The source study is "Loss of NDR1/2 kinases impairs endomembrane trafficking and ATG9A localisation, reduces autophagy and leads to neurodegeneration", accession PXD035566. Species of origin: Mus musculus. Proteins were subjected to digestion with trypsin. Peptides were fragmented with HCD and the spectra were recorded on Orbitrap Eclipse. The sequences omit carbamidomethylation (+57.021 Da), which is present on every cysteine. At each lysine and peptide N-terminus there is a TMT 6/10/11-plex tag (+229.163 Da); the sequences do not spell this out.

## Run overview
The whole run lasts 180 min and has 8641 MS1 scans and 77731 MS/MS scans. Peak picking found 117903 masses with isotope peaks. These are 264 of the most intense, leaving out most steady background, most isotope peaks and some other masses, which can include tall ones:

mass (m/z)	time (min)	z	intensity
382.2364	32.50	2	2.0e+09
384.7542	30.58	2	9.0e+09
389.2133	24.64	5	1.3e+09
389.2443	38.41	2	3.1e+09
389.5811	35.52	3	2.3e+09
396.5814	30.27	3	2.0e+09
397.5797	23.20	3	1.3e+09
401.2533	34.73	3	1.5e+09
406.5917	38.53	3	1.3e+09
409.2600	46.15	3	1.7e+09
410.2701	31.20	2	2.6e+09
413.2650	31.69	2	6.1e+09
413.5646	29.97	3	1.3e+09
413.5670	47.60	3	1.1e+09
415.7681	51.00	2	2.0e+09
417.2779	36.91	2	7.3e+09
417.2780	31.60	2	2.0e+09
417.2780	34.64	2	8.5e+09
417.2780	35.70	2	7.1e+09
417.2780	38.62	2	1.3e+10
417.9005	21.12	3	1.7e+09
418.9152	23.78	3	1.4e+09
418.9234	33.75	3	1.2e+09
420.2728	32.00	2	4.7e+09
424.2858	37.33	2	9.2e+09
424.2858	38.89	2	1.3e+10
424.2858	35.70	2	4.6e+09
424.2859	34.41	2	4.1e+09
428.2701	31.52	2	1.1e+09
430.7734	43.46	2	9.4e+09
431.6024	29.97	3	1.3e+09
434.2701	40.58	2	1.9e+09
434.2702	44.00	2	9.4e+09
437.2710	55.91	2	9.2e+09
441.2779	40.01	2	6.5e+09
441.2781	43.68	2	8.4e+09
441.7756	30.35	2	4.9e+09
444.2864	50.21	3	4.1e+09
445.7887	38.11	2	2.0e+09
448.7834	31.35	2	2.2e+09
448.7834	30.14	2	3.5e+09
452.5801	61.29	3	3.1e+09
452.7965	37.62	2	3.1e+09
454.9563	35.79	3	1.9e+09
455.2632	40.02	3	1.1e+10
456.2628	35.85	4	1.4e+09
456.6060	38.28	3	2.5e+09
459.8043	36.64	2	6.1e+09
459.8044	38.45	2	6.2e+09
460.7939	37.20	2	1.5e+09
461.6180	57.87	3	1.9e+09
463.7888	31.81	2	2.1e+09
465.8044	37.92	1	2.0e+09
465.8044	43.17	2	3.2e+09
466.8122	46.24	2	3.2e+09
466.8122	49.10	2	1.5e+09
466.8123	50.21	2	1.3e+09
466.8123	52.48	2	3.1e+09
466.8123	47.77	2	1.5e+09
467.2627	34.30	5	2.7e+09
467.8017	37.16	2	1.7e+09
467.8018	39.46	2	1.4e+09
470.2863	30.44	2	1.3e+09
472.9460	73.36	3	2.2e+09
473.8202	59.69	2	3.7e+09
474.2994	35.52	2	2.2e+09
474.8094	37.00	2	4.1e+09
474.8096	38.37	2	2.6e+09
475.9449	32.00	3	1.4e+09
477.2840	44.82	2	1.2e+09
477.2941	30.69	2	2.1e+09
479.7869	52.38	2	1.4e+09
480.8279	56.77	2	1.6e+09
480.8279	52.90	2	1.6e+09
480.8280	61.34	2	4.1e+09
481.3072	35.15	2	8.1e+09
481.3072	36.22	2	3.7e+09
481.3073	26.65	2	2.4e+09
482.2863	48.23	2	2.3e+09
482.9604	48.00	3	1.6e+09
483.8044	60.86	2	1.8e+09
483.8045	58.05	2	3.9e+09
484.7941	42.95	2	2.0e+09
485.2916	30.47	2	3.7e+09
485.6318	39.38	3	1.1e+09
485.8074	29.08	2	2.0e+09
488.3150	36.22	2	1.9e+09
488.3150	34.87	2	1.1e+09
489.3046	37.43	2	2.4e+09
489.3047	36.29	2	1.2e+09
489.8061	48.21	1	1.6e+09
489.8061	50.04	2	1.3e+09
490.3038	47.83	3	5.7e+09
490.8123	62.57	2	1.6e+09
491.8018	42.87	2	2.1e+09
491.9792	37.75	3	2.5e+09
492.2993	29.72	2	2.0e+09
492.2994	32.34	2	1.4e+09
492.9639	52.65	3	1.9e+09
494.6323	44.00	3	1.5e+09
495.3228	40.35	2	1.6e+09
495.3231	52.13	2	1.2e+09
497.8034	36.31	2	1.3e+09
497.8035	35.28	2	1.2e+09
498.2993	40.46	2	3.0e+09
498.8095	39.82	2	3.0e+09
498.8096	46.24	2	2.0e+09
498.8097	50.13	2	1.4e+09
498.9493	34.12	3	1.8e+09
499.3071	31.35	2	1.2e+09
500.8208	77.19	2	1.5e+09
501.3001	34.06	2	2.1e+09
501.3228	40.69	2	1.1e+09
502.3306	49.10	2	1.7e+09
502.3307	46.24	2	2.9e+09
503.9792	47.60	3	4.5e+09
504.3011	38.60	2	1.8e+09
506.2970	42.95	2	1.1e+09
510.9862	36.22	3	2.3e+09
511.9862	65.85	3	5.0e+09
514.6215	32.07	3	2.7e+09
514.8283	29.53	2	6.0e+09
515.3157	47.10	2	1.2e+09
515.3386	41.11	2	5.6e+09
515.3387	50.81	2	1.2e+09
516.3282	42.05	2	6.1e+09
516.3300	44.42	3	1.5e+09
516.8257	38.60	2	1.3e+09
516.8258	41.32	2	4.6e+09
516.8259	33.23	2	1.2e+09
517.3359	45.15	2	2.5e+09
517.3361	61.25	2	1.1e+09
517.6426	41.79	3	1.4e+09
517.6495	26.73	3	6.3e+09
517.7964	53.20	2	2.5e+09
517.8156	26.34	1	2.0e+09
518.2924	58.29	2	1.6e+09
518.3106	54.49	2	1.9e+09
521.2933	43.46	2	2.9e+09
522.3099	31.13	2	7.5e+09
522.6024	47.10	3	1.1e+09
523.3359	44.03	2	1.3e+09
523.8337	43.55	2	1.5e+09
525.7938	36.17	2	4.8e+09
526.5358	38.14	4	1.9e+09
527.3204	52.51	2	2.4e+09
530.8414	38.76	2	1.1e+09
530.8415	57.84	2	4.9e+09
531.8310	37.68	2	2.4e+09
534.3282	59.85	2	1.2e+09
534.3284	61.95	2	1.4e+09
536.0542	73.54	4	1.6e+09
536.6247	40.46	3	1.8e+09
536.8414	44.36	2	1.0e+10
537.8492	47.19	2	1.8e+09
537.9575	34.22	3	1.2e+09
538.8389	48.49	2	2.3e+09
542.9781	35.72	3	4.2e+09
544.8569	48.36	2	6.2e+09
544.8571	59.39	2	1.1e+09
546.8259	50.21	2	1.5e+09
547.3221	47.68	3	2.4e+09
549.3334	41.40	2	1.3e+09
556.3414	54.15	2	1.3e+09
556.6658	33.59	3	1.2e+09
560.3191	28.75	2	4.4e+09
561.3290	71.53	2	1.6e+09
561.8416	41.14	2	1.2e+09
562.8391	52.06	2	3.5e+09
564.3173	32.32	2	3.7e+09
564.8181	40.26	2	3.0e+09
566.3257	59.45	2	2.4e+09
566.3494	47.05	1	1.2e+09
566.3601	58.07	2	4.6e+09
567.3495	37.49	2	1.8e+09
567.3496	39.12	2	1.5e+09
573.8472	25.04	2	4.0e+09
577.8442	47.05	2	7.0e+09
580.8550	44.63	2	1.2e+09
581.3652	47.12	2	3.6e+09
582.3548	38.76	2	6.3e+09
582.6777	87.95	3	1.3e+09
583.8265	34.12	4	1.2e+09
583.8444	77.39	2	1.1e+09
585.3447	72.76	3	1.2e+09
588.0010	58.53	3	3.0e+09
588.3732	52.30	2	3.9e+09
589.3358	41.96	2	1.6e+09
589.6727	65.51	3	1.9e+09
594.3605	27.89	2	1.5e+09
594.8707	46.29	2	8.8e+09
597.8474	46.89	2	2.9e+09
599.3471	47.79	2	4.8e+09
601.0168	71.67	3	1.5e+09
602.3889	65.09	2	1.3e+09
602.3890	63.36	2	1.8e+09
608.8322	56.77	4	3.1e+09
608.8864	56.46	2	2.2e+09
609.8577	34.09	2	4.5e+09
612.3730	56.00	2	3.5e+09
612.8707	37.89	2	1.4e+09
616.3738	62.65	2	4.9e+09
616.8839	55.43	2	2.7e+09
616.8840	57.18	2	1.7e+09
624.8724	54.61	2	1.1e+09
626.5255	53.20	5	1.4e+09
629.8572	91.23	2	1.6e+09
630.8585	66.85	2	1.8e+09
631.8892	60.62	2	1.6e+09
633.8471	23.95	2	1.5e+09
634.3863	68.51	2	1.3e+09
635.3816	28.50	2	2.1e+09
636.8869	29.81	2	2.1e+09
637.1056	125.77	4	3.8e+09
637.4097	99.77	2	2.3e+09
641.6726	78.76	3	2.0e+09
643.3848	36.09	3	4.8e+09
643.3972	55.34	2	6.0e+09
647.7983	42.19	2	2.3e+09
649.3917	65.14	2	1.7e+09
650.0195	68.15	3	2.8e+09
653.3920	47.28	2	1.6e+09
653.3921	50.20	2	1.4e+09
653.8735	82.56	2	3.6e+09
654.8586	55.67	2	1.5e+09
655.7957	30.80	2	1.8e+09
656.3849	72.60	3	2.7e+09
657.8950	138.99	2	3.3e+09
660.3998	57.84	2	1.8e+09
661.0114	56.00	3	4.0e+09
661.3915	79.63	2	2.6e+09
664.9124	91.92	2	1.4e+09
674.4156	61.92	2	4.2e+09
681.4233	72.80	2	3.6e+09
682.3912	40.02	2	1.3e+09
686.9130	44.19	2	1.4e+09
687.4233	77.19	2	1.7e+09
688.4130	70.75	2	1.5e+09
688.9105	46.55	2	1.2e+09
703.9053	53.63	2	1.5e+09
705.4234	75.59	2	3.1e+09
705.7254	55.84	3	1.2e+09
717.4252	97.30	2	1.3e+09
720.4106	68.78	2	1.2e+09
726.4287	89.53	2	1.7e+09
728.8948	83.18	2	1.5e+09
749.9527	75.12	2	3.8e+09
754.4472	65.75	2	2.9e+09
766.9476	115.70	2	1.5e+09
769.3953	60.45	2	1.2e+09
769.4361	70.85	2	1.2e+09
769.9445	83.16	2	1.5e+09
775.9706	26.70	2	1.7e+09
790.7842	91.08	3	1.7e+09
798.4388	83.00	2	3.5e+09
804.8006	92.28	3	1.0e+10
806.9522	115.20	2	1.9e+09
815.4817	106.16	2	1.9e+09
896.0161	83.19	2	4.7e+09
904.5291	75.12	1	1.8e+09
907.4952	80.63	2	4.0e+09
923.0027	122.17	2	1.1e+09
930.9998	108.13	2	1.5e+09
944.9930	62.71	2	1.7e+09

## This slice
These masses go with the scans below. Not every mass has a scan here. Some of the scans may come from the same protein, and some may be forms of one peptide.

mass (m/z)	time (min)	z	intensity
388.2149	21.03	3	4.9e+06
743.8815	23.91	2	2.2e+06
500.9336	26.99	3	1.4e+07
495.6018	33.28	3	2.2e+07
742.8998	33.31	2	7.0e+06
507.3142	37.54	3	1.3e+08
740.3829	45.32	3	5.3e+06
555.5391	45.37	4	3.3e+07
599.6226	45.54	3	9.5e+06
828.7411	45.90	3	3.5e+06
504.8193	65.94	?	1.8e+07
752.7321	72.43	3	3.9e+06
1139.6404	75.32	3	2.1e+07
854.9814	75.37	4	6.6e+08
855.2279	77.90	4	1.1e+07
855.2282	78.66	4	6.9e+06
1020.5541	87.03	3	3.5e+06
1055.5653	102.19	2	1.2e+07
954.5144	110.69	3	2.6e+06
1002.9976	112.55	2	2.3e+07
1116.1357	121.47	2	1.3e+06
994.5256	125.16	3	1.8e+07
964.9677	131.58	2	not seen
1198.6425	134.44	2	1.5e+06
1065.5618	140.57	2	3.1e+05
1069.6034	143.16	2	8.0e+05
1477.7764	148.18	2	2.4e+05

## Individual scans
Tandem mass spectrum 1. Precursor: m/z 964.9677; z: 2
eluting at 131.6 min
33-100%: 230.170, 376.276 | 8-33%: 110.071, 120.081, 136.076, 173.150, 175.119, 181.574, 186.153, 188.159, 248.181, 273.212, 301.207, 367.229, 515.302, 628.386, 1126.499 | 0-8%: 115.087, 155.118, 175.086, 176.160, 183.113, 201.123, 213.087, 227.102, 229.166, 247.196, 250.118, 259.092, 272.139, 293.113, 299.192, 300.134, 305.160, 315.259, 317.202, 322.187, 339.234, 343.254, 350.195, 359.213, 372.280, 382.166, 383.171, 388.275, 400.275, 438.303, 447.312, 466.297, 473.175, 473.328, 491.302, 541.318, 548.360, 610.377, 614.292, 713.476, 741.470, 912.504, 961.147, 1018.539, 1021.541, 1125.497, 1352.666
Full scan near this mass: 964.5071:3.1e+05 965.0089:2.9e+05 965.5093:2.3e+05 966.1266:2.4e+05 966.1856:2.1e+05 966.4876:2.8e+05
Peak annotations: no ion series assigned
Leading candidate: none found

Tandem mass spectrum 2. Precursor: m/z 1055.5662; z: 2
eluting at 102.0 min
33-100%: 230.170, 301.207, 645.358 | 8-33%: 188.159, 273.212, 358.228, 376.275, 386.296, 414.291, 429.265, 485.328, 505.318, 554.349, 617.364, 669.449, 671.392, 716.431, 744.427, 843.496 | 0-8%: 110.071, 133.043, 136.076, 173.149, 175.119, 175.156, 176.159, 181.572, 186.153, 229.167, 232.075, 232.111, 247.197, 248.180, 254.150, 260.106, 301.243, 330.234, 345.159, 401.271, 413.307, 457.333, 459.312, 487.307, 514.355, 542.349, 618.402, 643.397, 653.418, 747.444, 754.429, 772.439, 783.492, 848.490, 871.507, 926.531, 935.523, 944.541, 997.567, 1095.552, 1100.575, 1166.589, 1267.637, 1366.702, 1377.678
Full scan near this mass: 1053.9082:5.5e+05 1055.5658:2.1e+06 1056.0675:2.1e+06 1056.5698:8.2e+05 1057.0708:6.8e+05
Peak annotations:
| m/z | ion |
|---|---|
| 376.275 | y(1) +K |
| 505.318 | y(2) +E |
| 618.402 | y(3) +L |
| 747.444 | y(4) +E |
| 848.490 | y(5) +T |
| 935.523 | y(6) +S |
| 1095.552 | y(7) +C |
| 1166.589 | y(8) +A |
| 1267.637 | y(9) +T |
| 1366.702 | y(10) +V |
| 301.207 | b(1) +A |
| 414.291 | b(2) +I |
| 485.328 | b(3) +A |
| 645.358 | b(4) +C |
| 744.427 | b(5) +V |
| 843.496 | b(6) +V |
| 944.541 | b(7) +T |
| 487.307 | y(2)-H2O |
| 926.531 | b(7)-H2O |
| 997.567 | b(8)-H2O |
| 273.212 | a(1) |
| 386.296 | a(2) |
| 457.333 | a(3) |
| 617.364 | a(4) |
| 716.431 | a(5) |
| 232.075 | int(AC) |
| 232.111 | int(CV-CO) |
| 260.106 | int(CV) |
| 345.159 | int(IAC) |
| 133.043 | C(cam) immonium |
| 230.170 | tag ion |
Leading candidate: AIACVVTACSTELEK (near certain)
Protein: Proteasome adapter and scaffold protein ECM29 (Ecpas, Q6PDI5)

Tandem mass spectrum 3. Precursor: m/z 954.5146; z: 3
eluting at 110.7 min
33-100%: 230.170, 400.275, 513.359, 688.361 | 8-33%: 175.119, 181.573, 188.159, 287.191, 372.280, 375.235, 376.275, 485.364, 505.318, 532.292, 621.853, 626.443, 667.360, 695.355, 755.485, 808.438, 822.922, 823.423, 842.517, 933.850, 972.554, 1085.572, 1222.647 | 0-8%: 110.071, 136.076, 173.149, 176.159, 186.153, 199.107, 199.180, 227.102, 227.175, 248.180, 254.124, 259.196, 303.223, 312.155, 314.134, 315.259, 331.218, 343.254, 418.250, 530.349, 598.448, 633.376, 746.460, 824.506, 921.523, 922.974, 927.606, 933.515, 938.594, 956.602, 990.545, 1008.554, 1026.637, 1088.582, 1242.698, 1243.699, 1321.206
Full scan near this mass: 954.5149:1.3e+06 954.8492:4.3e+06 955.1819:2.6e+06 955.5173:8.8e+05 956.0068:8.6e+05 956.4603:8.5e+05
Peak annotations:
| m/z | ion |
|---|---|
| 376.275 | y(1) +K |
| 505.318 | y(2) +E |
| 633.376 | y(3) +Q |
| 746.460 | y(4) +L |
| 972.554 | y(6) +PE |
| 1242.698 | y(8) +NR |
| 621.853 | y(8)²⁺ |
| 287.191 | b(1) +G |
| 400.275 | b(2) +L |
| 513.359 | b(3) +L |
| 626.443 | b(4) +I |
| 755.485 | b(5) +E |
| 842.517 | b(6) +S |
| 1026.637 | b(8) +LA |
| 824.506 | b(6)-H2O |
| 259.196 | a(1) |
| 372.280 | a(2) |
| 485.364 | a(3) |
| 598.448 | a(4) |
| 199.107 | int(PE-CO) |
| 199.180 | int(LL-CO) |
| 227.102 | int(PE) |
| 227.175 | int(LL) |
| 230.170 | tag ion |
| 1243.699 | y(8) iso1 |
Leading candidate: GLLIESLATM(+15.99)ETDNRPELQEK (near certain)
Protein: Proteasome adapter and scaffold protein ECM29 (Ecpas, Q6PDI5)
Another precursor seems to contribute: TSNYLISVDPTDLSR/2 at m/z 955.51, with y(1) 175.119, y(3) 375.235, b(2) 418.250, b(3) 532.292, y(6) 688.361, b(4) 695.355, b(5) 808.438, b(6) 921.523, b(7) 1008.554, b(9) 1222.647

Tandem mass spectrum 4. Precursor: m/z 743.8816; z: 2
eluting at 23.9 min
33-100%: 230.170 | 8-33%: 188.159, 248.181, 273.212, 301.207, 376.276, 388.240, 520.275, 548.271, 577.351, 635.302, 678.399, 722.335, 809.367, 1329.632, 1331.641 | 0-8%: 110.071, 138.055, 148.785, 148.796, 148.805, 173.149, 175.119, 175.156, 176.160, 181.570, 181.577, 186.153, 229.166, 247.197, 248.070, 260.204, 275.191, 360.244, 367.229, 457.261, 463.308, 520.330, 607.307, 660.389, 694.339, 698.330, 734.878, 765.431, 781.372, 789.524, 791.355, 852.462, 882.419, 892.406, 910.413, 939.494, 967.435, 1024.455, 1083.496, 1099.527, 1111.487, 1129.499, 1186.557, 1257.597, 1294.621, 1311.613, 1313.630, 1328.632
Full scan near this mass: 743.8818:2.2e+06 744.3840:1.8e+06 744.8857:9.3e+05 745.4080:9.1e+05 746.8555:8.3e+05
Peak annotations:
| m/z | ion |
|---|---|
| 376.276 | y(1) +K |
| 463.308 | y(2) +S |
| 520.330 | y(3) +G |
| 577.351 | y(4) +G |
| 678.399 | y(5) +T |
| 765.431 | y(6) +S |
| 852.462 | y(7) +S |
| 939.494 | y(8) +S |
| 1099.527 | y(9) +C |
| 1186.557 | y(10) +S |
| 301.207 | b(1) +A |
| 388.240 | b(2) +S |
| 548.271 | b(3) +C |
| 635.302 | b(4) +S |
| 722.335 | b(5) +S |
| 809.367 | b(6) +S |
| 910.413 | b(7) +T |
| 967.435 | b(8) +G |
| 1024.455 | b(9) +G |
| 1111.487 | b(10) +S |
| 660.389 | y(5)-H2O |
| 791.355 | b(6)-H2O |
| 892.406 | b(7)-H2O |
| 273.212 | a(1) |
| 360.244 | a(2) |
| 520.275 | a(3) |
| 607.307 | a(4) |
| 694.339 | a(5) |
| 781.372 | a(6) |
| 882.419 | a(7) |
| 1083.496 | a(10) |
| 734.878 | prec-H2O²⁺ |
| 248.070 | int(SC) |
| 230.170 | tag ion |
Leading candidate: ASCSSSTGGSK (near certain)
Protein: Glycogen [starch] synthase, muscle (Gys1, Q9Z1E4)

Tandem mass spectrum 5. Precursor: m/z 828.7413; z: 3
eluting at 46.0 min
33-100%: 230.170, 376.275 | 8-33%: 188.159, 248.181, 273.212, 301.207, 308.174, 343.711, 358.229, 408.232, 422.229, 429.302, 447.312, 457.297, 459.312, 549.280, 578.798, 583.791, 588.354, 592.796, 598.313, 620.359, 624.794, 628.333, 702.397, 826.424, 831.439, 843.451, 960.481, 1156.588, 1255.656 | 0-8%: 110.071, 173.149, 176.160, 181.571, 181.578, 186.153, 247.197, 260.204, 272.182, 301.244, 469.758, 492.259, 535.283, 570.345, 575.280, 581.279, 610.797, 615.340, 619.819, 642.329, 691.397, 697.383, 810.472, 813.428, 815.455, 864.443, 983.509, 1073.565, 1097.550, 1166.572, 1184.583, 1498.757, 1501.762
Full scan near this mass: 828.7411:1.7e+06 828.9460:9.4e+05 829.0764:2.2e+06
Peak annotations:
| m/z | ion |
|---|---|
| 376.275 | y(1) +K |
| 615.340 | b(3) +NRD |
| 308.174 | b(3)²⁺ |
| 843.451 | b(5) +VE |
| 422.229 | b(5)²⁺ |
| 581.279 | b(8)²⁺ +M(+15.99)GN |
| 624.794 | b(9)²⁺ +S |
| 459.312 | y(2)-CH4SO |
| 588.354 | y(3)-CH4SO |
| 702.397 | y(4)-CH4SO |
| 831.439 | y(5)-CH4SO |
| 960.481 | y(6)-CH4SO |
| 1073.565 | y(7)-CH4SO |
| 598.313 | b(3)-NH3 |
| 697.383 | b(4)-NH3 |
| 826.424 | b(5)-NH3 |
| 983.509 | b(7)-CH4SO |
| 1097.550 | b(8)-CH4SO |
| 1184.583 | b(9)-CH4SO |
| 815.455 | a(5) |
| 230.170 | tag ion |
Leading candidate: NRDVEM(+15.99)GNSVIEENEM(+15.99)K (very likely)
Protein: Excitatory amino acid transporter 1 (Slc1a3, P56564)

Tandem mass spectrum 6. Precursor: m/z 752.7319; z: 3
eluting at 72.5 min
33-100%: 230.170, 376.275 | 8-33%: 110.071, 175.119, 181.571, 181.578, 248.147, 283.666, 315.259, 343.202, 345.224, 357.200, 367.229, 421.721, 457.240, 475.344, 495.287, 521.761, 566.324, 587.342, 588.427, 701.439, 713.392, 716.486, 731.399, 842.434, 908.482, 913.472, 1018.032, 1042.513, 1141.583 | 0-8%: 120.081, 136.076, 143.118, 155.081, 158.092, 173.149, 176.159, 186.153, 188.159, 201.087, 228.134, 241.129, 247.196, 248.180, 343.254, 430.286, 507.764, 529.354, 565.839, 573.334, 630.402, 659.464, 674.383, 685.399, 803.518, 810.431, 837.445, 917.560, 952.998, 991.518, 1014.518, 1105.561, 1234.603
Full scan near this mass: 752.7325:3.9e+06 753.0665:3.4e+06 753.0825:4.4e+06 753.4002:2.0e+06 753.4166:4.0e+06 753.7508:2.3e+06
Peak annotations:
| m/z | ion |
|---|---|
| 175.119 | y(1) +R |
| 345.224 | y(3) +GI |
| 573.334 | y(5) +VE |
| 674.383 | y(6) +T |
| 837.445 | y(7) +Y |
| 908.482 | y(8) +A |
| 343.254 | b(1) +L |
| 430.286 | b(2) +S |
| 529.354 | b(3) +V |
| 630.402 | b(4) +T |
| 701.439 | b(5) +A |
| 842.434 | b(13)²⁺ |
| 158.092 | y(1)-NH3 |
| 457.240 | y(4)-NH3 |
| 991.518 | y(9)-CH4SO |
| 1105.561 | y(10)-CH4SO |
| 1234.603 | y(11)-CH4SO |
| 315.259 | a(1) |
| 731.399 | prec-CH4SO³⁺ |
| 136.076 | Y immonium |
| 230.170 | tag ion |
Leading candidate: LSVTATRENM(+15.99)AYTVEGIR (near certain)
Protein: Cytochrome b-c1 complex subunit 2, mitochondrial (Uqcrc2, Q9DB77)

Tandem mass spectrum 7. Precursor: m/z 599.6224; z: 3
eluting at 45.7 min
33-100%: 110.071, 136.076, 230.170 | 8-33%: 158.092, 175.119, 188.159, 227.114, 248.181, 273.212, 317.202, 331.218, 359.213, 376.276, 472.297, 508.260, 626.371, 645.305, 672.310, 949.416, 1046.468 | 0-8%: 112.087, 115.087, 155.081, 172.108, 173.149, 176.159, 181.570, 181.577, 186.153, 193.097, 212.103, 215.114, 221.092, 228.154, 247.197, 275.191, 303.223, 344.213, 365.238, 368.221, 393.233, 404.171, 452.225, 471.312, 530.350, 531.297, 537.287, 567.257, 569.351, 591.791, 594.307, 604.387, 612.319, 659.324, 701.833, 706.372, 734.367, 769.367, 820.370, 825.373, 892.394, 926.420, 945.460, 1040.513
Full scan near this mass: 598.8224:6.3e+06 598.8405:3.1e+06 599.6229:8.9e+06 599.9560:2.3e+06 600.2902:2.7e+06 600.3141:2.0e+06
Peak annotations:
| m/z | ion |
|---|---|
| 175.119 | y(1) +R |
| 452.225 | y(4) +GYG |
| 672.310 | y(6) +GY |
| 892.394 | y(8) +GY |
| 949.416 | y(9) +G |
| 1046.468 | y(10) +P |
| 645.305 | y(12)²⁺ +SR |
| 393.233 | b(1) +Y |
| 508.260 | b(2) +D |
| 591.791 | b(9)²⁺ |
| 701.833 | b(11)²⁺ +YG |
| 158.092 | y(1)-NH3 |
| 215.114 | y(2)-NH3 |
| 734.367 | b(4)-NH3 |
| 945.460 | b(7)-NH3 |
| 365.238 | a(1) |
| 212.103 | int(PGG) |
| 112.087 | R-NH3 immonium |
| 136.076 | Y immonium |
| 230.170 | tag ion |
Leading candidate: YDSRPGGYGYGYGR (near certain)
Protein: RNA-binding protein 3 (Rbm3, O89086)

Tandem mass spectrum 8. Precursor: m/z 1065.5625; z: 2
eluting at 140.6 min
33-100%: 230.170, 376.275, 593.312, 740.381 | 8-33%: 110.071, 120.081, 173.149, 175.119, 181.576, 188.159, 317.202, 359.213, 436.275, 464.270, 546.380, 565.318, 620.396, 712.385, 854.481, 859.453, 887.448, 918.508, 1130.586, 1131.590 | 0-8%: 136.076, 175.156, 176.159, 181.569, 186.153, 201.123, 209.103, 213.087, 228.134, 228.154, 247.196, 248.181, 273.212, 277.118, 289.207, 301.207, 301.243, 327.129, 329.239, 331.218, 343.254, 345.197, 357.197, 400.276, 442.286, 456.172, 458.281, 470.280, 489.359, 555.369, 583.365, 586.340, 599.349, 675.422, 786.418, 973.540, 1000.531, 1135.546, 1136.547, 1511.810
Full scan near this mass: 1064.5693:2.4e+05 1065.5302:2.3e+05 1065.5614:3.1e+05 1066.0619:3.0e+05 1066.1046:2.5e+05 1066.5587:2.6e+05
Peak annotations:
| m/z | ion |
|---|---|
| 376.275 | y(1) +K |
| 489.359 | y(2) +L |
| 546.380 | y(3) +G |
| 675.422 | y(4) +E |
| 918.508 | y(6) +NE |
| 1130.586 | y(8) +PD |
| 317.202 | b(1) +S |
| 464.270 | b(2) +F |
| 593.312 | b(3) +E |
| 740.381 | b(4) +F |
| 887.448 | b(5) +F |
| 1000.531 | b(6) +L |
| 289.207 | a(1) |
| 436.275 | a(2) |
| 565.318 | a(3) |
| 712.385 | a(4) |
| 859.453 | a(5) |
| 213.087 | int(PD) |
| 277.118 | int(FE) |
| 327.129 | int(PDN) |
| 456.172 | int(PDNE) |
| 120.081 | F immonium |
| 230.170 | tag ion |
| 1131.590 | y(8) iso1 |
Leading candidate: SFEFFLPDNEEGLK (near certain)
Protein: 6-phosphofructo-2-kinase/fructose-2,6-bisphosphatase 4 (Pfkfb4, Q6DTY7)

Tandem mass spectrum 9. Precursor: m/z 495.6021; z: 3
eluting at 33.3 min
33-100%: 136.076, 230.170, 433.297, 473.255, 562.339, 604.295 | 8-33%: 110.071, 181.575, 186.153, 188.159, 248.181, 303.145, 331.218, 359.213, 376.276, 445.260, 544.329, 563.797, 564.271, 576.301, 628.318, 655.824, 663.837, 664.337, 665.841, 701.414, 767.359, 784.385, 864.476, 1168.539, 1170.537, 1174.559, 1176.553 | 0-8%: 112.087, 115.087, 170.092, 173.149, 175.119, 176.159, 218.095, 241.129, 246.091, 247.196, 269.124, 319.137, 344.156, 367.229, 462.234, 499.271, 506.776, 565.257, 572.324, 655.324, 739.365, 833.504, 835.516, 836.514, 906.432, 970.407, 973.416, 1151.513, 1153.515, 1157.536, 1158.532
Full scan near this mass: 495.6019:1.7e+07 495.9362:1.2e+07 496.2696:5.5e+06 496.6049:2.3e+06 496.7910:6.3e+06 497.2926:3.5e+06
Peak annotations:
| m/z | ion |
|---|---|
| 376.276 | y(1) +K |
| 433.297 | y(2) +G |
| 562.339 | y(3) +E |
| 506.776 | y(6)²⁺ +MYR |
| 563.797 | y(7)²⁺ +N |
| 359.213 | b(1) +E |
| 473.255 | b(2) +N |
| 604.295 | b(3) +M |
| 767.359 | b(4) +Y |
| 462.234 | b(5)²⁺ +R |
| 544.329 | y(3)-H2O |
| 701.414 | y(4)-NH3 |
| 864.476 | y(5)-NH3 |
| 906.432 | b(5)-NH3 |
| 331.218 | a(1) |
| 445.260 | a(2) |
| 576.301 | a(3) |
| 739.365 | a(4) |
| 218.095 | int(NM-CO) |
| 246.091 | int(NM) |
| 565.257 | int(NMYR) |
| 112.087 | R-NH3 immonium |
| 136.076 | Y immonium |
| 230.170 | tag ion |
Leading candidate: ENMYREGK (near certain)
Protein: Excitatory amino acid transporter 1 (Slc1a3, P56564)

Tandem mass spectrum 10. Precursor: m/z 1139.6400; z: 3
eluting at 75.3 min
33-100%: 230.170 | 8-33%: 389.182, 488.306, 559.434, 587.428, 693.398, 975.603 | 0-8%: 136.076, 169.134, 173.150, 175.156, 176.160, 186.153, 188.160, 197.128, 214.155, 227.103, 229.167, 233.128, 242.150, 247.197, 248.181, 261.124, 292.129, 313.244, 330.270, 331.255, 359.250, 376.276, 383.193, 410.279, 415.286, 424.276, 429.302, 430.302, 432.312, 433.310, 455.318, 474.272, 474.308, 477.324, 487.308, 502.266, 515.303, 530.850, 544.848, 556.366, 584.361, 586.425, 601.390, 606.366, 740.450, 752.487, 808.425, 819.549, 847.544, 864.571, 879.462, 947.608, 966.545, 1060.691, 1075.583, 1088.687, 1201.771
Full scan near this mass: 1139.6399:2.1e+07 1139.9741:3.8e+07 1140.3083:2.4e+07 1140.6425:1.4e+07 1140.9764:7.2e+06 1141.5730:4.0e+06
Peak annotations:
| m/z | ion |
|---|---|
| 376.276 | y(1) +K |
| 477.324 | y(2) +T |
| 606.366 | y(3) +E |
| 693.398 | y(4) +S |
| 808.425 | y(5) +D |
| 879.462 | y(6) +A |
| 1075.583 | y(8) +PV |
| 587.428 | b(1) +K |
| 847.544 | b(3) +PY |
| 424.276 | b(3)²⁺ |
| 975.603 | b(4) +Q |
| 488.306 | b(4)²⁺ |
| 1088.687 | b(5) +L |
| 544.848 | b(5)²⁺ |
| 1201.771 | b(6) +I |
| 601.390 | b(6)²⁺ |
| 359.250 | y(1)-NH3 |
| 559.434 | a(1) |
| 819.549 | a(3) |
| 947.608 | a(4) |
| 1060.691 | a(5) |
| 383.193 | int(PVAD) |
| 389.182 | int(PYQ) |
| 502.266 | int(PYQL) |
| 584.361 | int(PEK) |
| 136.076 | Y immonium |
| 230.170 | tag ion |
Leading candidate: KPYQLIAQDNEPEKPVADSETK (near certain)
Protein: Excitatory amino acid transporter 1 (Slc1a3, P56564)

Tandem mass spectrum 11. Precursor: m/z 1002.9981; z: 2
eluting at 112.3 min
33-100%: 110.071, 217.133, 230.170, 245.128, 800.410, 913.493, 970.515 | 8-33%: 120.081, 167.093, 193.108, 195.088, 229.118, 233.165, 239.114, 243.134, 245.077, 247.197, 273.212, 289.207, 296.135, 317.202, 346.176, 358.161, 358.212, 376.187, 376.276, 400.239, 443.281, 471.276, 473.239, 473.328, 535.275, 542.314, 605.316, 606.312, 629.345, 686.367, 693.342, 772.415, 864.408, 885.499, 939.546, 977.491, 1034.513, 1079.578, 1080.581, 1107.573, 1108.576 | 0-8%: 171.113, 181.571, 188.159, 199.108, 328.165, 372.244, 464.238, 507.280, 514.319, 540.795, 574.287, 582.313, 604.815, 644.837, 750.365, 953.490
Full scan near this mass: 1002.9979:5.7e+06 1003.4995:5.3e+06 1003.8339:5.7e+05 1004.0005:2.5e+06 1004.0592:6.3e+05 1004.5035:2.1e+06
Peak annotations:
| m/z | ion |
|---|---|
| 317.202 | b(1) +S |
| 464.238 | b(2) +M(+15.99) |
| 535.275 | b(3) +A |
| 606.312 | b(4) +A |
| 693.342 | b(5) +S |
| 750.365 | b(6) +G |
| 864.408 | b(7) +N |
| 977.491 | b(8) +L |
| 1034.513 | b(9) +G |
| 243.134 | y(2)-H2O |
| 358.161 | y(3)-H2O |
| 400.239 | b(2)-CH4SO |
| 471.276 | b(3)-CH4SO |
| 542.314 | b(4)-CH4SO |
| 629.345 | b(5)-CH4SO |
| 686.367 | b(6)-CH4SO |
| 800.410 | b(7)-CH4SO |
| 913.493 | b(8)-CH4SO |
| 970.515 | b(9)-CH4SO |
| 1107.573 | b(10)-CH4SO |
| 289.207 | a(1) |
| 507.280 | a(3) |
| 296.135 | int(GHT) |
| 328.165 | int(TPF-H2O) |
| 346.176 | int(TPF) |
| 358.212 | int(PFL) |
| 376.187 | int(FLD) |
| 473.239 | int(PFLD) |
| 110.071 | H immonium |
| 120.081 | F immonium |
| 230.170 | tag ion |
| 1108.576 | b(10)-CH4SO iso1 |
Leading candidate: SM(+15.99)AASGNLGHTPFLDEL (near certain)
Protein: Cytochrome b-c1 complex subunit 2, mitochondrial (Uqcrc2, Q9DB77)

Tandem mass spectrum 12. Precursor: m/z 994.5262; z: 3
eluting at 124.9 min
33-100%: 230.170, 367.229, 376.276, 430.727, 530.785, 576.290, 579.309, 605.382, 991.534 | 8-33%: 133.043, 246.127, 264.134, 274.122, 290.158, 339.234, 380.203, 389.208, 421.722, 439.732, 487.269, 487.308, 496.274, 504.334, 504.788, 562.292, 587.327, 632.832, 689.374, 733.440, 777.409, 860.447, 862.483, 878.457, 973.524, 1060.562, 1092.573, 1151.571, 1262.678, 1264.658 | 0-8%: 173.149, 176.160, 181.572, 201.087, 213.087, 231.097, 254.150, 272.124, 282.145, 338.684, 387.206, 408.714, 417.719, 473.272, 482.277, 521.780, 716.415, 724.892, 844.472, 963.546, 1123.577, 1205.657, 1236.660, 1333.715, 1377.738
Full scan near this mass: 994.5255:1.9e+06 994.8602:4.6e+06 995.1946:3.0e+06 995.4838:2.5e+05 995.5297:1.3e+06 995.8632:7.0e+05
Peak annotations:
| m/z | ion |
|---|---|
| 376.276 | y(1) +K |
| 504.334 | y(2) +Q |
| 605.382 | y(3) +T |
| 733.440 | y(4) +Q |
| 862.483 | y(5) +E |
| 1092.573 | y(7) +TE |
| 1205.657 | y(8) +L |
| 1262.678 | y(9) +G |
| 1333.715 | y(10) +A |
| 367.229 | b(1) +H |
| 579.309 | b(3) +PD |
| 290.158 | b(3)²⁺ |
| 338.684 | b(4)²⁺ +P |
| 777.409 | b(5) +T |
| 389.208 | b(5)²⁺ |
| 878.457 | b(6) +T |
| 439.732 | b(6)²⁺ |
| 991.534 | b(7) +L |
| 496.274 | b(7)²⁺ |
| 1151.571 | b(8) +C |
| 576.290 | b(8)²⁺ |
| 1264.658 | b(9) +L |
| 632.832 | b(9)²⁺ |
| 1377.738 | b(10) +I |
| 689.374 | b(10)²⁺ |
| 724.892 | b(11)²⁺ +A |
| 860.447 | b(14)²⁺ +AEA |
| 487.308 | y(2)-NH3 |
| 716.415 | y(4)-NH3 |
| 844.472 | y(5)-H2O |
| 380.203 | b(5)-H2O²⁺ |
| 430.727 | b(6)-H2O²⁺ |
| 973.524 | b(7)-H2O |
| 487.269 | b(7)-H2O²⁺ |
| 339.234 | a(1) |
| 963.546 | a(7) |
| 1123.577 | a(8) |
| 1236.660 | a(9) |
| 201.087 | int(AE) |
| 213.087 | int(PD) |
| 231.097 | int(TE) |
| 246.127 | int(LC-CO) |
| 272.124 | int(AAE) |
| 274.122 | int(LC) |
| 387.206 | int(LCL) |
| 133.043 | C(cam) immonium |
| 230.170 | tag ion |
Leading candidate: HPDPTTLCLIAAEAGLTEEQTQK (very likely); else HPDPTTLCLIAAEAGLETEQTQK (long shot)
Protein: Homeodomain-only protein (Hopx, Q8R1H0)

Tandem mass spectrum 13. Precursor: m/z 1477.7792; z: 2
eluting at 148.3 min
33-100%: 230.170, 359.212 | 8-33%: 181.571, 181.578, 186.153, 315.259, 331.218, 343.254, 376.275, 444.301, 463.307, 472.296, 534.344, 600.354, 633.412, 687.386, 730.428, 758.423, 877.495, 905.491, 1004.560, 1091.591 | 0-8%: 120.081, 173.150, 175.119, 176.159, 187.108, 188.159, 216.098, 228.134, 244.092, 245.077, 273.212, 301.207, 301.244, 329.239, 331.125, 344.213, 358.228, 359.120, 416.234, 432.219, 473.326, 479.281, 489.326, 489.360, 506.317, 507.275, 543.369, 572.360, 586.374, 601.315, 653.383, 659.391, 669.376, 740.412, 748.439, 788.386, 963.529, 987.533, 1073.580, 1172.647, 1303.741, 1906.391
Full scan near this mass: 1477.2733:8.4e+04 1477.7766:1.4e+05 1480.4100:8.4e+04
Peak annotations:
| m/z | ion |
|---|---|
| 376.275 | y(1) +K |
| 463.307 | y(2) +S |
| 534.344 | y(3) +A |
| 633.412 | y(4) +V |
| 748.439 | y(5) +D |
| 963.529 | y(7) +SQ |
| 359.212 | b(1) +E |
| 472.296 | b(2) +I |
| 600.354 | b(3) +Q |
| 687.386 | b(4) +S |
| 758.423 | b(5) +A |
| 905.491 | b(6) +F |
| 1004.560 | b(7) +V |
| 1091.591 | b(8) +S |
| 1303.741 | b(10) +VL |
| 730.428 | y(5)-H2O |
| 669.376 | b(4)-H2O |
| 740.412 | b(5)-H2O |
| 987.533 | b(7)-NH3 |
| 1073.580 | b(8)-H2O |
| 1172.647 | b(9)-H2O |
| 331.218 | a(1) |
| 444.301 | a(2) |
| 572.360 | a(3) |
| 659.391 | a(4) |
| 877.495 | a(6) |
| 187.108 | int(VS) |
| 216.098 | int(QS) |
| 244.092 | int(EN) |
| 245.077 | int(DE) |
| 331.125 | int(SEN) |
| 359.120 | int(END) |
| 120.081 | F immonium |
| 230.170 | tag ion |
Leading candidate: EIQSAFVSVLSENDELSQDVASK with an M+1 precursor (near certain)
Protein: Proteasome adapter and scaffold protein ECM29 (Ecpas, Q6PDI5)

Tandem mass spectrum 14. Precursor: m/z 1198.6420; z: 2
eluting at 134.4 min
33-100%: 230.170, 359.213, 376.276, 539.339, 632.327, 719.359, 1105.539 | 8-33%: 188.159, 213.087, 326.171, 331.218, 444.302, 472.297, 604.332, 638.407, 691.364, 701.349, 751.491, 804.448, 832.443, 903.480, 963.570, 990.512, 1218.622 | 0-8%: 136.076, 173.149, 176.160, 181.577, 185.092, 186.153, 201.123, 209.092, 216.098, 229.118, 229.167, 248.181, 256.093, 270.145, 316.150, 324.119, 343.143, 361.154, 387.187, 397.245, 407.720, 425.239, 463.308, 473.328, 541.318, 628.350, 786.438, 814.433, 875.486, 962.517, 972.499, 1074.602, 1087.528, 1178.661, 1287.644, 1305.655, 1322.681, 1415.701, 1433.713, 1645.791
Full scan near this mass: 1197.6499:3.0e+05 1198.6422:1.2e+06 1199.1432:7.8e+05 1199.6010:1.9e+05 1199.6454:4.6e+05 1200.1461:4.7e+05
Peak annotations:
| m/z | ion |
|---|---|
| 376.276 | y(1) +K |
| 539.339 | y(2) +Y |
| 638.407 | y(3) +V |
| 751.491 | y(4) +L |
| 963.570 | y(6) +PD |
| 1178.661 | y(8) +SQ |
| 359.213 | b(1) +E |
| 472.297 | b(2) +L |
| 632.327 | b(3) +C |
| 719.359 | b(4) +S |
| 832.443 | b(5) +L |
| 903.480 | b(6) +A |
| 990.512 | b(7) +S |
| 1105.539 | b(8) +D |
| 1218.622 | b(9) +L |
| 1305.655 | b(10) +S |
| 1433.713 | b(11) +Q |
| 1645.791 | b(13) +PD |
| 1074.602 | y(7)-NH3 |
| 701.349 | b(4)-H2O |
| 814.433 | b(5)-H2O |
| 972.499 | b(7)-H2O |
| 1087.528 | b(8)-H2O |
| 1287.644 | b(10)-H2O |
| 1415.701 | b(11)-H2O |
| 331.218 | a(1) |
| 444.302 | a(2) |
| 604.332 | a(3) |
| 691.364 | a(4) |
| 804.448 | a(5) |
| 875.486 | a(6) |
| 962.517 | a(7) |
| 185.092 | int(PD-CO) |
| 201.123 | int(SL) |
| 213.087 | int(PD) |
| 216.098 | int(SQ) |
| 229.118 | int(DL) |
| 316.150 | int(SDL) |
| 326.171 | int(PDL) |
| 343.143 | int(LCS-H2O) |
| 361.154 | int(LCS) |
| 387.187 | int(LASD) |
| 425.239 | int(PDLV) |
| 136.076 | Y immonium |
| 230.170 | tag ion |
Leading candidate: ELCSLASDLSQPDLVYK (near certain)
Protein: Proteasome adapter and scaffold protein ECM29 (Ecpas, Q6PDI5)

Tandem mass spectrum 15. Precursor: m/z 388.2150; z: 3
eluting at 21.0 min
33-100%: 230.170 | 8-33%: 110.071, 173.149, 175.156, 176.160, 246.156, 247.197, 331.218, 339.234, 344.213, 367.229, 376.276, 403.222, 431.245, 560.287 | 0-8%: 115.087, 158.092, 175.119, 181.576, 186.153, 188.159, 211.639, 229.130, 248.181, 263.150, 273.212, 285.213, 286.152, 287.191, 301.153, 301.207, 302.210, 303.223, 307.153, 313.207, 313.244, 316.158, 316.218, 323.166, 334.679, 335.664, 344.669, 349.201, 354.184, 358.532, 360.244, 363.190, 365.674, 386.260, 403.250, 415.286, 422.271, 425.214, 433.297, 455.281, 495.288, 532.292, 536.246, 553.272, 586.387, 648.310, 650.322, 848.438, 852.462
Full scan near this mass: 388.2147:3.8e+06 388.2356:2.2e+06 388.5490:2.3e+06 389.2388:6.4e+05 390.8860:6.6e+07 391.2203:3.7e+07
Peak annotations: no ion series assigned
Leading candidate: no confident match

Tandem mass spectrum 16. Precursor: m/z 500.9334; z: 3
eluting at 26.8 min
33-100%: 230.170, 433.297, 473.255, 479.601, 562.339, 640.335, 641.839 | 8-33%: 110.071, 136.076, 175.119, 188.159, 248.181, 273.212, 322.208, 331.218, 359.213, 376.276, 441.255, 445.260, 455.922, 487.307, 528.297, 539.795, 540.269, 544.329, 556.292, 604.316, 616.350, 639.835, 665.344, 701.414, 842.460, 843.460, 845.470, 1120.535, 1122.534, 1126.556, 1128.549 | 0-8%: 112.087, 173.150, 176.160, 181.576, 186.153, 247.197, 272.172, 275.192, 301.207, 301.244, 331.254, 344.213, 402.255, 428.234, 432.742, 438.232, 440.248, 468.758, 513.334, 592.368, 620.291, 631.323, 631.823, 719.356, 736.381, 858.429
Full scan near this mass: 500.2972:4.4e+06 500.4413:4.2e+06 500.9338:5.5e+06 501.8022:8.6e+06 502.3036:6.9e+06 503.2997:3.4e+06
Compared with scan 9, the neutral mass is about 15.99 Da heavier. The peaks in common include that scan's b(1), b(2), y(1), y(2) and y(3). Shifted by that mass: scan 9's b(3) to 620.291.
Peak annotations:
| m/z | ion |
|---|---|
| 376.276 | y(1) +K |
| 433.297 | y(2) +G |
| 562.339 | y(3) +E |
| 441.255 | y(5)²⁺ +YR |
| 359.213 | b(1) +E |
| 473.255 | b(2) +N |
| 620.291 | b(3) +M(+15.99) |
| 544.329 | y(3)-H2O |
| 701.414 | y(4)-NH3 |
| 432.742 | y(5)-NH3²⁺ |
| 556.292 | b(3)-CH4SO |
| 719.356 | b(4)-CH4SO |
| 331.218 | a(1) |
| 445.260 | a(2) |
| 479.601 | prec-CH4SO³⁺ |
| 112.087 | R-NH3 immonium |
| 136.076 | Y immonium |
| 230.170 | tag ion |
Leading candidate: ENM(+15.99)YREGK (near certain)
Protein: Excitatory amino acid transporter 1 (Slc1a3, P56564)

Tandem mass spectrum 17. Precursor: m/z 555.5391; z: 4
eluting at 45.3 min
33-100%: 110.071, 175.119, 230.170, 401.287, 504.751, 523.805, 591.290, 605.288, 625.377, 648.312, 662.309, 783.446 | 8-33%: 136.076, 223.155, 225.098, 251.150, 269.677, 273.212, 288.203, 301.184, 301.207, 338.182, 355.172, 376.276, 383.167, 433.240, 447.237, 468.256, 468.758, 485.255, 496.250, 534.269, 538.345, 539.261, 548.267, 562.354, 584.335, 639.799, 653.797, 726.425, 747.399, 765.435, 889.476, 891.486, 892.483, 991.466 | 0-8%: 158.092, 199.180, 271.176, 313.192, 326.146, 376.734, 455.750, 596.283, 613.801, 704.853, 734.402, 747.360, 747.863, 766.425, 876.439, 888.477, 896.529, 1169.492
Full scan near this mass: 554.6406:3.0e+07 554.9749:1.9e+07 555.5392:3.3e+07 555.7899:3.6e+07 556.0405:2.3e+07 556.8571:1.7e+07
Peak annotations:
| m/z | ion |
|---|---|
| 175.119 | y(1) +R |
| 288.203 | y(2) +L |
| 401.287 | y(3) +L |
| 538.345 | y(4) +H |
| 269.677 | y(4)²⁺ |
| 625.377 | y(5) +S |
| 313.192 | y(5)²⁺ |
| 726.425 | y(6) +T |
| 783.446 | y(7) +G |
| 896.529 | y(8) +L |
| 301.207 | b(1) +A |
| 301.184 | b(4)²⁺ +GSR |
| 447.237 | b(6)²⁺ +YE |
| 504.751 | b(7)²⁺ +D |
| 548.267 | b(8)²⁺ +S |
| 605.288 | b(9)²⁺ +N |
| 662.309 | b(10)²⁺ +N |
| 747.360 | b(12)²⁺ +LG |
| 158.092 | y(1)-NH3 |
| 271.176 | y(2)-NH3 |
| 765.435 | y(7)-H2O |
| 766.425 | y(7)-NH3 |
| 584.335 | b(4)-NH3 |
| 747.399 | b(5)-NH3 |
| 876.439 | b(6)-NH3 |
| 991.466 | b(7)-NH3 |
| 539.261 | b(8)-H2O²⁺ |
| 596.283 | b(9)-H2O²⁺ |
| 653.797 | b(10)-NH3²⁺ |
| 273.212 | a(1) |
| 223.155 | int(HL-CO) |
| 225.098 | int(SH) |
| 251.150 | int(HL) |
| 326.146 | int(TSH) |
| 338.182 | int(SHL) |
| 383.167 | int(GTSH) |
| 110.071 | H immonium |
| 136.076 | Y immonium |
| 230.170 | tag ion |
| 747.863 | b(12)²⁺ iso1 |
Leading candidate: AGSRYEDSNNLGTSHLLR (near certain)
Protein: Cytochrome b-c1 complex subunit 2, mitochondrial (Uqcrc2, Q9DB77)

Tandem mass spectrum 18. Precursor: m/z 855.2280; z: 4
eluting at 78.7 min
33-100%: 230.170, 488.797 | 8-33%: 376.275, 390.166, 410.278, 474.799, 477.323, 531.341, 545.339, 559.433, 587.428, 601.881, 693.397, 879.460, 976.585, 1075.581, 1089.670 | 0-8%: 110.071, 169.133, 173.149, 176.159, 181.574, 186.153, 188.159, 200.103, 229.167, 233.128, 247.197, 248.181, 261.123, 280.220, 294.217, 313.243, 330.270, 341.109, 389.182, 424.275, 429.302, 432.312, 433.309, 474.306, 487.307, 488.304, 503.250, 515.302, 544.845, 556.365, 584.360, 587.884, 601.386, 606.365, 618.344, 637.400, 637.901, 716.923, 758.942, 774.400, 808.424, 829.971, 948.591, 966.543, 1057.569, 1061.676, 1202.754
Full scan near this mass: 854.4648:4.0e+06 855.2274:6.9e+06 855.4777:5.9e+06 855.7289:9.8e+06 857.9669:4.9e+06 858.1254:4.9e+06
Compared with scan 10, this peptide measures about 0.98 Da heavier. Shared peaks include that scan's b(3)²⁺, y(1), y(2), y(3), y(4), y(5), y(6) and y(8). Moved by the same mass, divided by the ion's charge: that scan's b(4) to 976.585, b(4)²⁺ to 488.797, b(5) to 1089.670, b(5)²⁺ to 545.339, b(6) to 1202.754.
Peak annotations:
| m/z | ion |
|---|---|
| 376.275 | y(1) +K |
| 477.323 | y(2) +T |
| 606.365 | y(3) +E |
| 693.397 | y(4) +S |
| 808.424 | y(5) +D |
| 879.460 | y(6) +A |
| 1075.581 | y(8) +PV |
| 716.923 | y(9)²⁺ +K |
| 829.971 | y(11)²⁺ +PE |
| 587.428 | b(1) +K |
| 294.217 | b(1)²⁺ |
| 424.275 | b(3)²⁺ +PY |
| 976.585 | b(4) +Q(+0.98) |
| 488.797 | b(4)²⁺ |
| 1089.670 | b(5) +L |
| 545.339 | b(5)²⁺ |
| 1202.754 | b(6) +I |
| 601.881 | b(6)²⁺ |
| 637.400 | b(7)²⁺ +A |
| 758.942 | b(9)²⁺ +QD |
| 1057.569 | y(8)-H2O |
| 559.433 | a(1) |
| 948.591 | a(4) |
| 1061.676 | a(5) |
| 200.103 | int(AQ) |
| 233.128 | int(PY-CO) |
| 261.123 | int(PY) |
| 390.166 | int(PYQ(+0.98)) |
| 487.307 | int(EK) |
| 503.250 | int(PYQ(+0.98)L) |
| 584.360 | int(PEK) |
| 230.170 | tag ion |
| 637.901 | b(7)²⁺ iso1 |
Leading candidate: KPYQ(+0.98)LIAQDNEPEKPVADSETK (near certain)
Protein: Excitatory amino acid transporter 1 (Slc1a3, P56564)

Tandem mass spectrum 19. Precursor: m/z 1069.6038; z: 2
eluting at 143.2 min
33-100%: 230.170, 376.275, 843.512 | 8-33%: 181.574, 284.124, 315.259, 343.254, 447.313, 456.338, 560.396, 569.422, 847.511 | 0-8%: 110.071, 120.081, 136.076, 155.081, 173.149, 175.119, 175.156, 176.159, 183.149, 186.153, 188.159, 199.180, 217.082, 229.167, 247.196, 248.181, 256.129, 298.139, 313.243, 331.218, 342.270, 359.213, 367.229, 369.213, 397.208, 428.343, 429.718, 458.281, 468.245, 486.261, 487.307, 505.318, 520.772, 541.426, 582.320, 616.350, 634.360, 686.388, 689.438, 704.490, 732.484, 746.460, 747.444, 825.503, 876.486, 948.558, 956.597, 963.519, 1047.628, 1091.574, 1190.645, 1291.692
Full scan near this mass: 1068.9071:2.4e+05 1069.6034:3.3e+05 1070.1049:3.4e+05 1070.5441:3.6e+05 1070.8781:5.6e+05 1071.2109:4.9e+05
Peak annotations:
| m/z | ion |
|---|---|
| 376.275 | y(1) +K |
| 505.318 | y(2) +E |
| 634.360 | y(3) +E |
| 747.444 | y(4) +L |
| 876.486 | y(5) +E |
| 963.519 | y(6) +S |
| 1091.574 | y(7) +Q |
| 1190.645 | y(8) +V |
| 1291.692 | y(9) +T |
| 343.254 | b(1) +L |
| 456.338 | b(2) +L |
| 569.422 | b(3) +L |
| 732.484 | b(4) +Y |
| 847.511 | b(5) +D |
| 948.558 | b(6) +T |
| 1047.628 | b(7) +V |
| 487.307 | y(2)-H2O |
| 616.350 | y(3)-H2O |
| 315.259 | a(1) |
| 428.343 | a(2) |
| 541.426 | a(3) |
| 704.490 | a(4) |
| 136.076 | Y immonium |
| 230.170 | tag ion |
Leading candidate: LLLYDTVQSELEEK (near certain)
Protein: Breast cancer metastasis-suppressor 1-like protein (Brms1l, Q3U1T3)

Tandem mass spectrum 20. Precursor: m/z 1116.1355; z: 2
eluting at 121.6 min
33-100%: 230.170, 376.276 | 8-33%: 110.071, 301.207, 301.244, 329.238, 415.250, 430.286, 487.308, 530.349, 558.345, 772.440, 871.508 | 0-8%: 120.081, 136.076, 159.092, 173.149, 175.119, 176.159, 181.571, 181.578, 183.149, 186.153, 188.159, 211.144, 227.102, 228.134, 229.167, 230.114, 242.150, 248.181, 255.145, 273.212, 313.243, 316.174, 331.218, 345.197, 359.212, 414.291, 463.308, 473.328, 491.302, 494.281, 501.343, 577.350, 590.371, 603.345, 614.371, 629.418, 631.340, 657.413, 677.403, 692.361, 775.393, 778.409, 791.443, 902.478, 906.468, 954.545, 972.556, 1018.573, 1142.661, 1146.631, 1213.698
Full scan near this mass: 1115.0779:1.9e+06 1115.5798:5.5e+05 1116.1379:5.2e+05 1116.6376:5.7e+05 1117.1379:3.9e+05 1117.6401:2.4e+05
Peak annotations:
| m/z | ion |
|---|---|
| 376.276 | y(1) +K |
| 491.302 | y(2) +D |
| 590.371 | y(3) +V |
| 677.403 | y(4) +S |
| 791.443 | y(5) +N |
| 1018.573 | y(7) +VQ |
| 1146.631 | y(9) +GA |
| 329.238 | b(1) +V |
| 430.286 | b(2) +T |
| 487.308 | b(3) +G |
| 558.345 | b(4) +A |
| 657.413 | b(5) +V |
| 772.440 | b(6) +D |
| 871.508 | b(7) +V |
| 972.556 | b(8) +T |
| 1142.661 | b(10) +LG |
| 1213.698 | b(11) +A |
| 902.478 | y(6)-NH3 |
| 954.545 | b(8)-H2O |
| 301.244 | a(1) |
| 530.349 | a(4) |
| 629.418 | a(5) |
| 228.134 | int(VQ) |
| 230.114 | int(TGA) |
| 242.150 | int(LGA) |
| 230.170 | tag ion |
Leading candidate: VTGAVDVTLGAVQNSVDK (near certain)
Protein: Perilipin-3 (Plin3, Q9DBG5)

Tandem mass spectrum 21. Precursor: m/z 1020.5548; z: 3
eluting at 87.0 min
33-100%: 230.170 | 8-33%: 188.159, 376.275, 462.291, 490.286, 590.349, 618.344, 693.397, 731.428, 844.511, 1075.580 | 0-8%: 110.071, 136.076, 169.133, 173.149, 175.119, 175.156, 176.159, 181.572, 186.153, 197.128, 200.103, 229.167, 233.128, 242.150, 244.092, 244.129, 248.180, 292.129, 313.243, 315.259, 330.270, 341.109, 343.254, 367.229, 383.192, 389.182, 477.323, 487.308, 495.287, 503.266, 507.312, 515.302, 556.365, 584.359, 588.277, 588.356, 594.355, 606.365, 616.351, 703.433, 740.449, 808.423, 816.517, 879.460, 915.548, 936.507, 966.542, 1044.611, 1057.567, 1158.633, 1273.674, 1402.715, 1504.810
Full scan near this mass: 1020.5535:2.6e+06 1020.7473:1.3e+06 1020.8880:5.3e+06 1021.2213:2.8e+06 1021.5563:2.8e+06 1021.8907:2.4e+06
Against scan 10, this peptide measures about 357.26 Da lighter. Recurring here: scan 10's y(1), y(2), y(3), y(4), y(5), y(6) and y(8). Shifted by that mass: that scan's b(3) to 490.286 (b(2) here), b(4) to 618.344 (b(3) here), b(5) to 731.428 (b(4) here), b(6) to 844.511 (b(5) here).
Peak annotations:
| m/z | ion |
|---|---|
| 376.275 | y(1) +K |
| 477.323 | y(2) +T |
| 606.365 | y(3) +E |
| 693.397 | y(4) +S |
| 808.423 | y(5) +D |
| 879.460 | y(6) +A |
| 1075.580 | y(8) +PV |
| 490.286 | b(2) +PY |
| 618.344 | b(3) +Q |
| 731.428 | b(4) +L |
| 844.511 | b(5) +I |
| 915.548 | b(6) +A |
| 1158.633 | b(8) +QD |
| 588.356 | y(3)-H2O |
| 1057.567 | y(8)-H2O |
| 462.291 | a(2) |
| 590.349 | a(3) |
| 703.433 | a(4) |
| 816.517 | a(5) |
| 383.192 | int(PVAD) |
| 584.359 | int(PEK) |
| 136.076 | Y immonium |
| 230.170 | tag ion |
Leading candidate: PYQLIAQDNEPEKPVADSETK (near certain)
Protein: Excitatory amino acid transporter 1 (Slc1a3, P56564)

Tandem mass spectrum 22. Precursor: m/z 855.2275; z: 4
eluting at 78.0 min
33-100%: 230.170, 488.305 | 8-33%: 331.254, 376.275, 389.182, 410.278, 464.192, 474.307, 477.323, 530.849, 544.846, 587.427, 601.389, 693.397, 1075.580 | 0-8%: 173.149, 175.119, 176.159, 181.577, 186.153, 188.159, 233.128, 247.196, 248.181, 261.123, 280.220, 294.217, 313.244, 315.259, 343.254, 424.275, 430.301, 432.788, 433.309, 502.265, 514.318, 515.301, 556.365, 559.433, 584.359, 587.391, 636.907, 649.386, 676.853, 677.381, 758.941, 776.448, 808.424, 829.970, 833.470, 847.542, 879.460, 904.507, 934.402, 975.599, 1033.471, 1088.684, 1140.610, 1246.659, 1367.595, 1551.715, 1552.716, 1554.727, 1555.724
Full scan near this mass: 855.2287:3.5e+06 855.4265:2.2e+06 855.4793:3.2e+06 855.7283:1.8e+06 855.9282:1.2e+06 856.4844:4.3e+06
The same precursor as scan 18. A modification may sit on another residue here, which would move the fragments between the two sites. The peaks in common include that scan's b(9)²⁺, y(1), y(2), y(4), y(5), y(6), y(8) and y(11)²⁺.
Peak annotations:
| m/z | ion |
|---|---|
| 376.275 | y(1) +K |
| 477.323 | y(2) +T |
| 693.397 | y(4) +SE |
| 808.424 | y(5) +D |
| 879.460 | y(6) +A |
| 1075.580 | y(8) +PV |
| 829.970 | y(11)²⁺ +PEK |
| 587.427 | b(1) +K |
| 294.217 | b(1)²⁺ |
| 847.542 | b(3) +PY |
| 424.275 | b(3)²⁺ |
| 975.599 | b(4) +Q |
| 488.305 | b(4)²⁺ |
| 1088.684 | b(5) +L |
| 544.846 | b(5)²⁺ |
| 601.389 | b(6)²⁺ +I |
| 636.907 | b(7)²⁺ +A |
| 758.941 | b(9)²⁺ +Q(+0.98)D |
| 559.433 | a(1) |
| 389.182 | int(PYQ) |
| 502.265 | int(PYQL) |
| 584.359 | int(PEK) |
| 230.170 | tag ion |
Leading candidate: KPYQLIAQ(+0.98)DNEPEKPVADSETK (likely); else KPYQLIAQDN(+0.98)EPEKPVADSETK (long shot)
Protein: Excitatory amino acid transporter 1 (Slc1a3, P56564)

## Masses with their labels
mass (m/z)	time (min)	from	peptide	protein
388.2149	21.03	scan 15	unassigned	-
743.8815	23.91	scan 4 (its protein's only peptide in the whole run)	ASCSSSTGGSK	Gys1 (rests on one peptide)
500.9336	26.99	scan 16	ENM(+15.99)YREGK	Slc1a3
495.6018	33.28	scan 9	ENMYREGK	Slc1a3
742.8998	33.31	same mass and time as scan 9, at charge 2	ENMYREGK	Slc1a3
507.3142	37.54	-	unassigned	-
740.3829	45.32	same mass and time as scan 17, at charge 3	AGSRYEDSNNLGTSHLLR	Uqcrc2
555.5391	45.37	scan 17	AGSRYEDSNNLGTSHLLR	Uqcrc2
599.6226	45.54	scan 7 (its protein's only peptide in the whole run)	YDSRPGGYGYGYGR	Rbm3 (rests on one peptide)
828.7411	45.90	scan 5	NRDVEM(+15.99)GNSVIEENEM(+15.99)K	Slc1a3
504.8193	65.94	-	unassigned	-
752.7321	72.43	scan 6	LSVTATRENM(+15.99)AYTVEGIR	Uqcrc2
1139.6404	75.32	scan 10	KPYQLIAQDNEPEKPVADSETK	Slc1a3
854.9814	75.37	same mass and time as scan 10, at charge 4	KPYQLIAQDNEPEKPVADSETK	Slc1a3
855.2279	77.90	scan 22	KPYQLIAQ(+0.98)DNEPEKPVADSETK (site uncertain)	Slc1a3
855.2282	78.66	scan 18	KPYQ(+0.98)LIAQDNEPEKPVADSETK	Slc1a3
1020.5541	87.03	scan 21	PYQLIAQDNEPEKPVADSETK	Slc1a3
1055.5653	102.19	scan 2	AIACVVTACSTELEK	Ecpas
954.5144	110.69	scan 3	GLLIESLATM(+15.99)ETDNRPELQEK	Ecpas
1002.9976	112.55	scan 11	SM(+15.99)AASGNLGHTPFLDEL	Uqcrc2
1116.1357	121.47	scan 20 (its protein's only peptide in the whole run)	VTGAVDVTLGAVQNSVDK	Plin3 (rests on one peptide)
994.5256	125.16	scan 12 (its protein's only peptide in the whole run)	HPDPTTLCLIAAEAGLTEEQTQK	Hopx (rests on one peptide)
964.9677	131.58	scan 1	unassigned	-
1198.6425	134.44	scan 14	ELCSLASDLSQPDLVYK	Ecpas
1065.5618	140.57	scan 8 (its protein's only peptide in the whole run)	SFEFFLPDNEEGLK	Pfkfb4 (rests on one peptide)
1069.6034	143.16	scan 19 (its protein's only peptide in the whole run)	LLLYDTVQSELEEK	Brms1l (rests on one peptide)
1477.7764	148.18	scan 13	EIQSAFVSVLSENDELSQDVASK with an M+1 precursor	Ecpas

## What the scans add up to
- Scans 2, 3, 13 and 14: 4 peptides of Proteasome adapter and scaffold protein ECM29 (Ecpas, Q6PDI5). These scans cover residues 980-1002, 1063-1079, 1586-1600 and 1808-1828 of its 1840 residues.
- Scans 5, 9, 10, 16, 18, 21 and 22: 4 peptides of Excitatory amino acid transporter 1 (Slc1a3, P56564). These scans cover residues 153-160 and 504-542 of its 543 residues.
- Scans 6, 11 and 17: 3 peptides of Cytochrome b-c1 complex subunit 2, mitochondrial (Uqcrc2, Q9DB77). These scans cover residues 67-84, 110-127 and 437-453 of its 453 residues.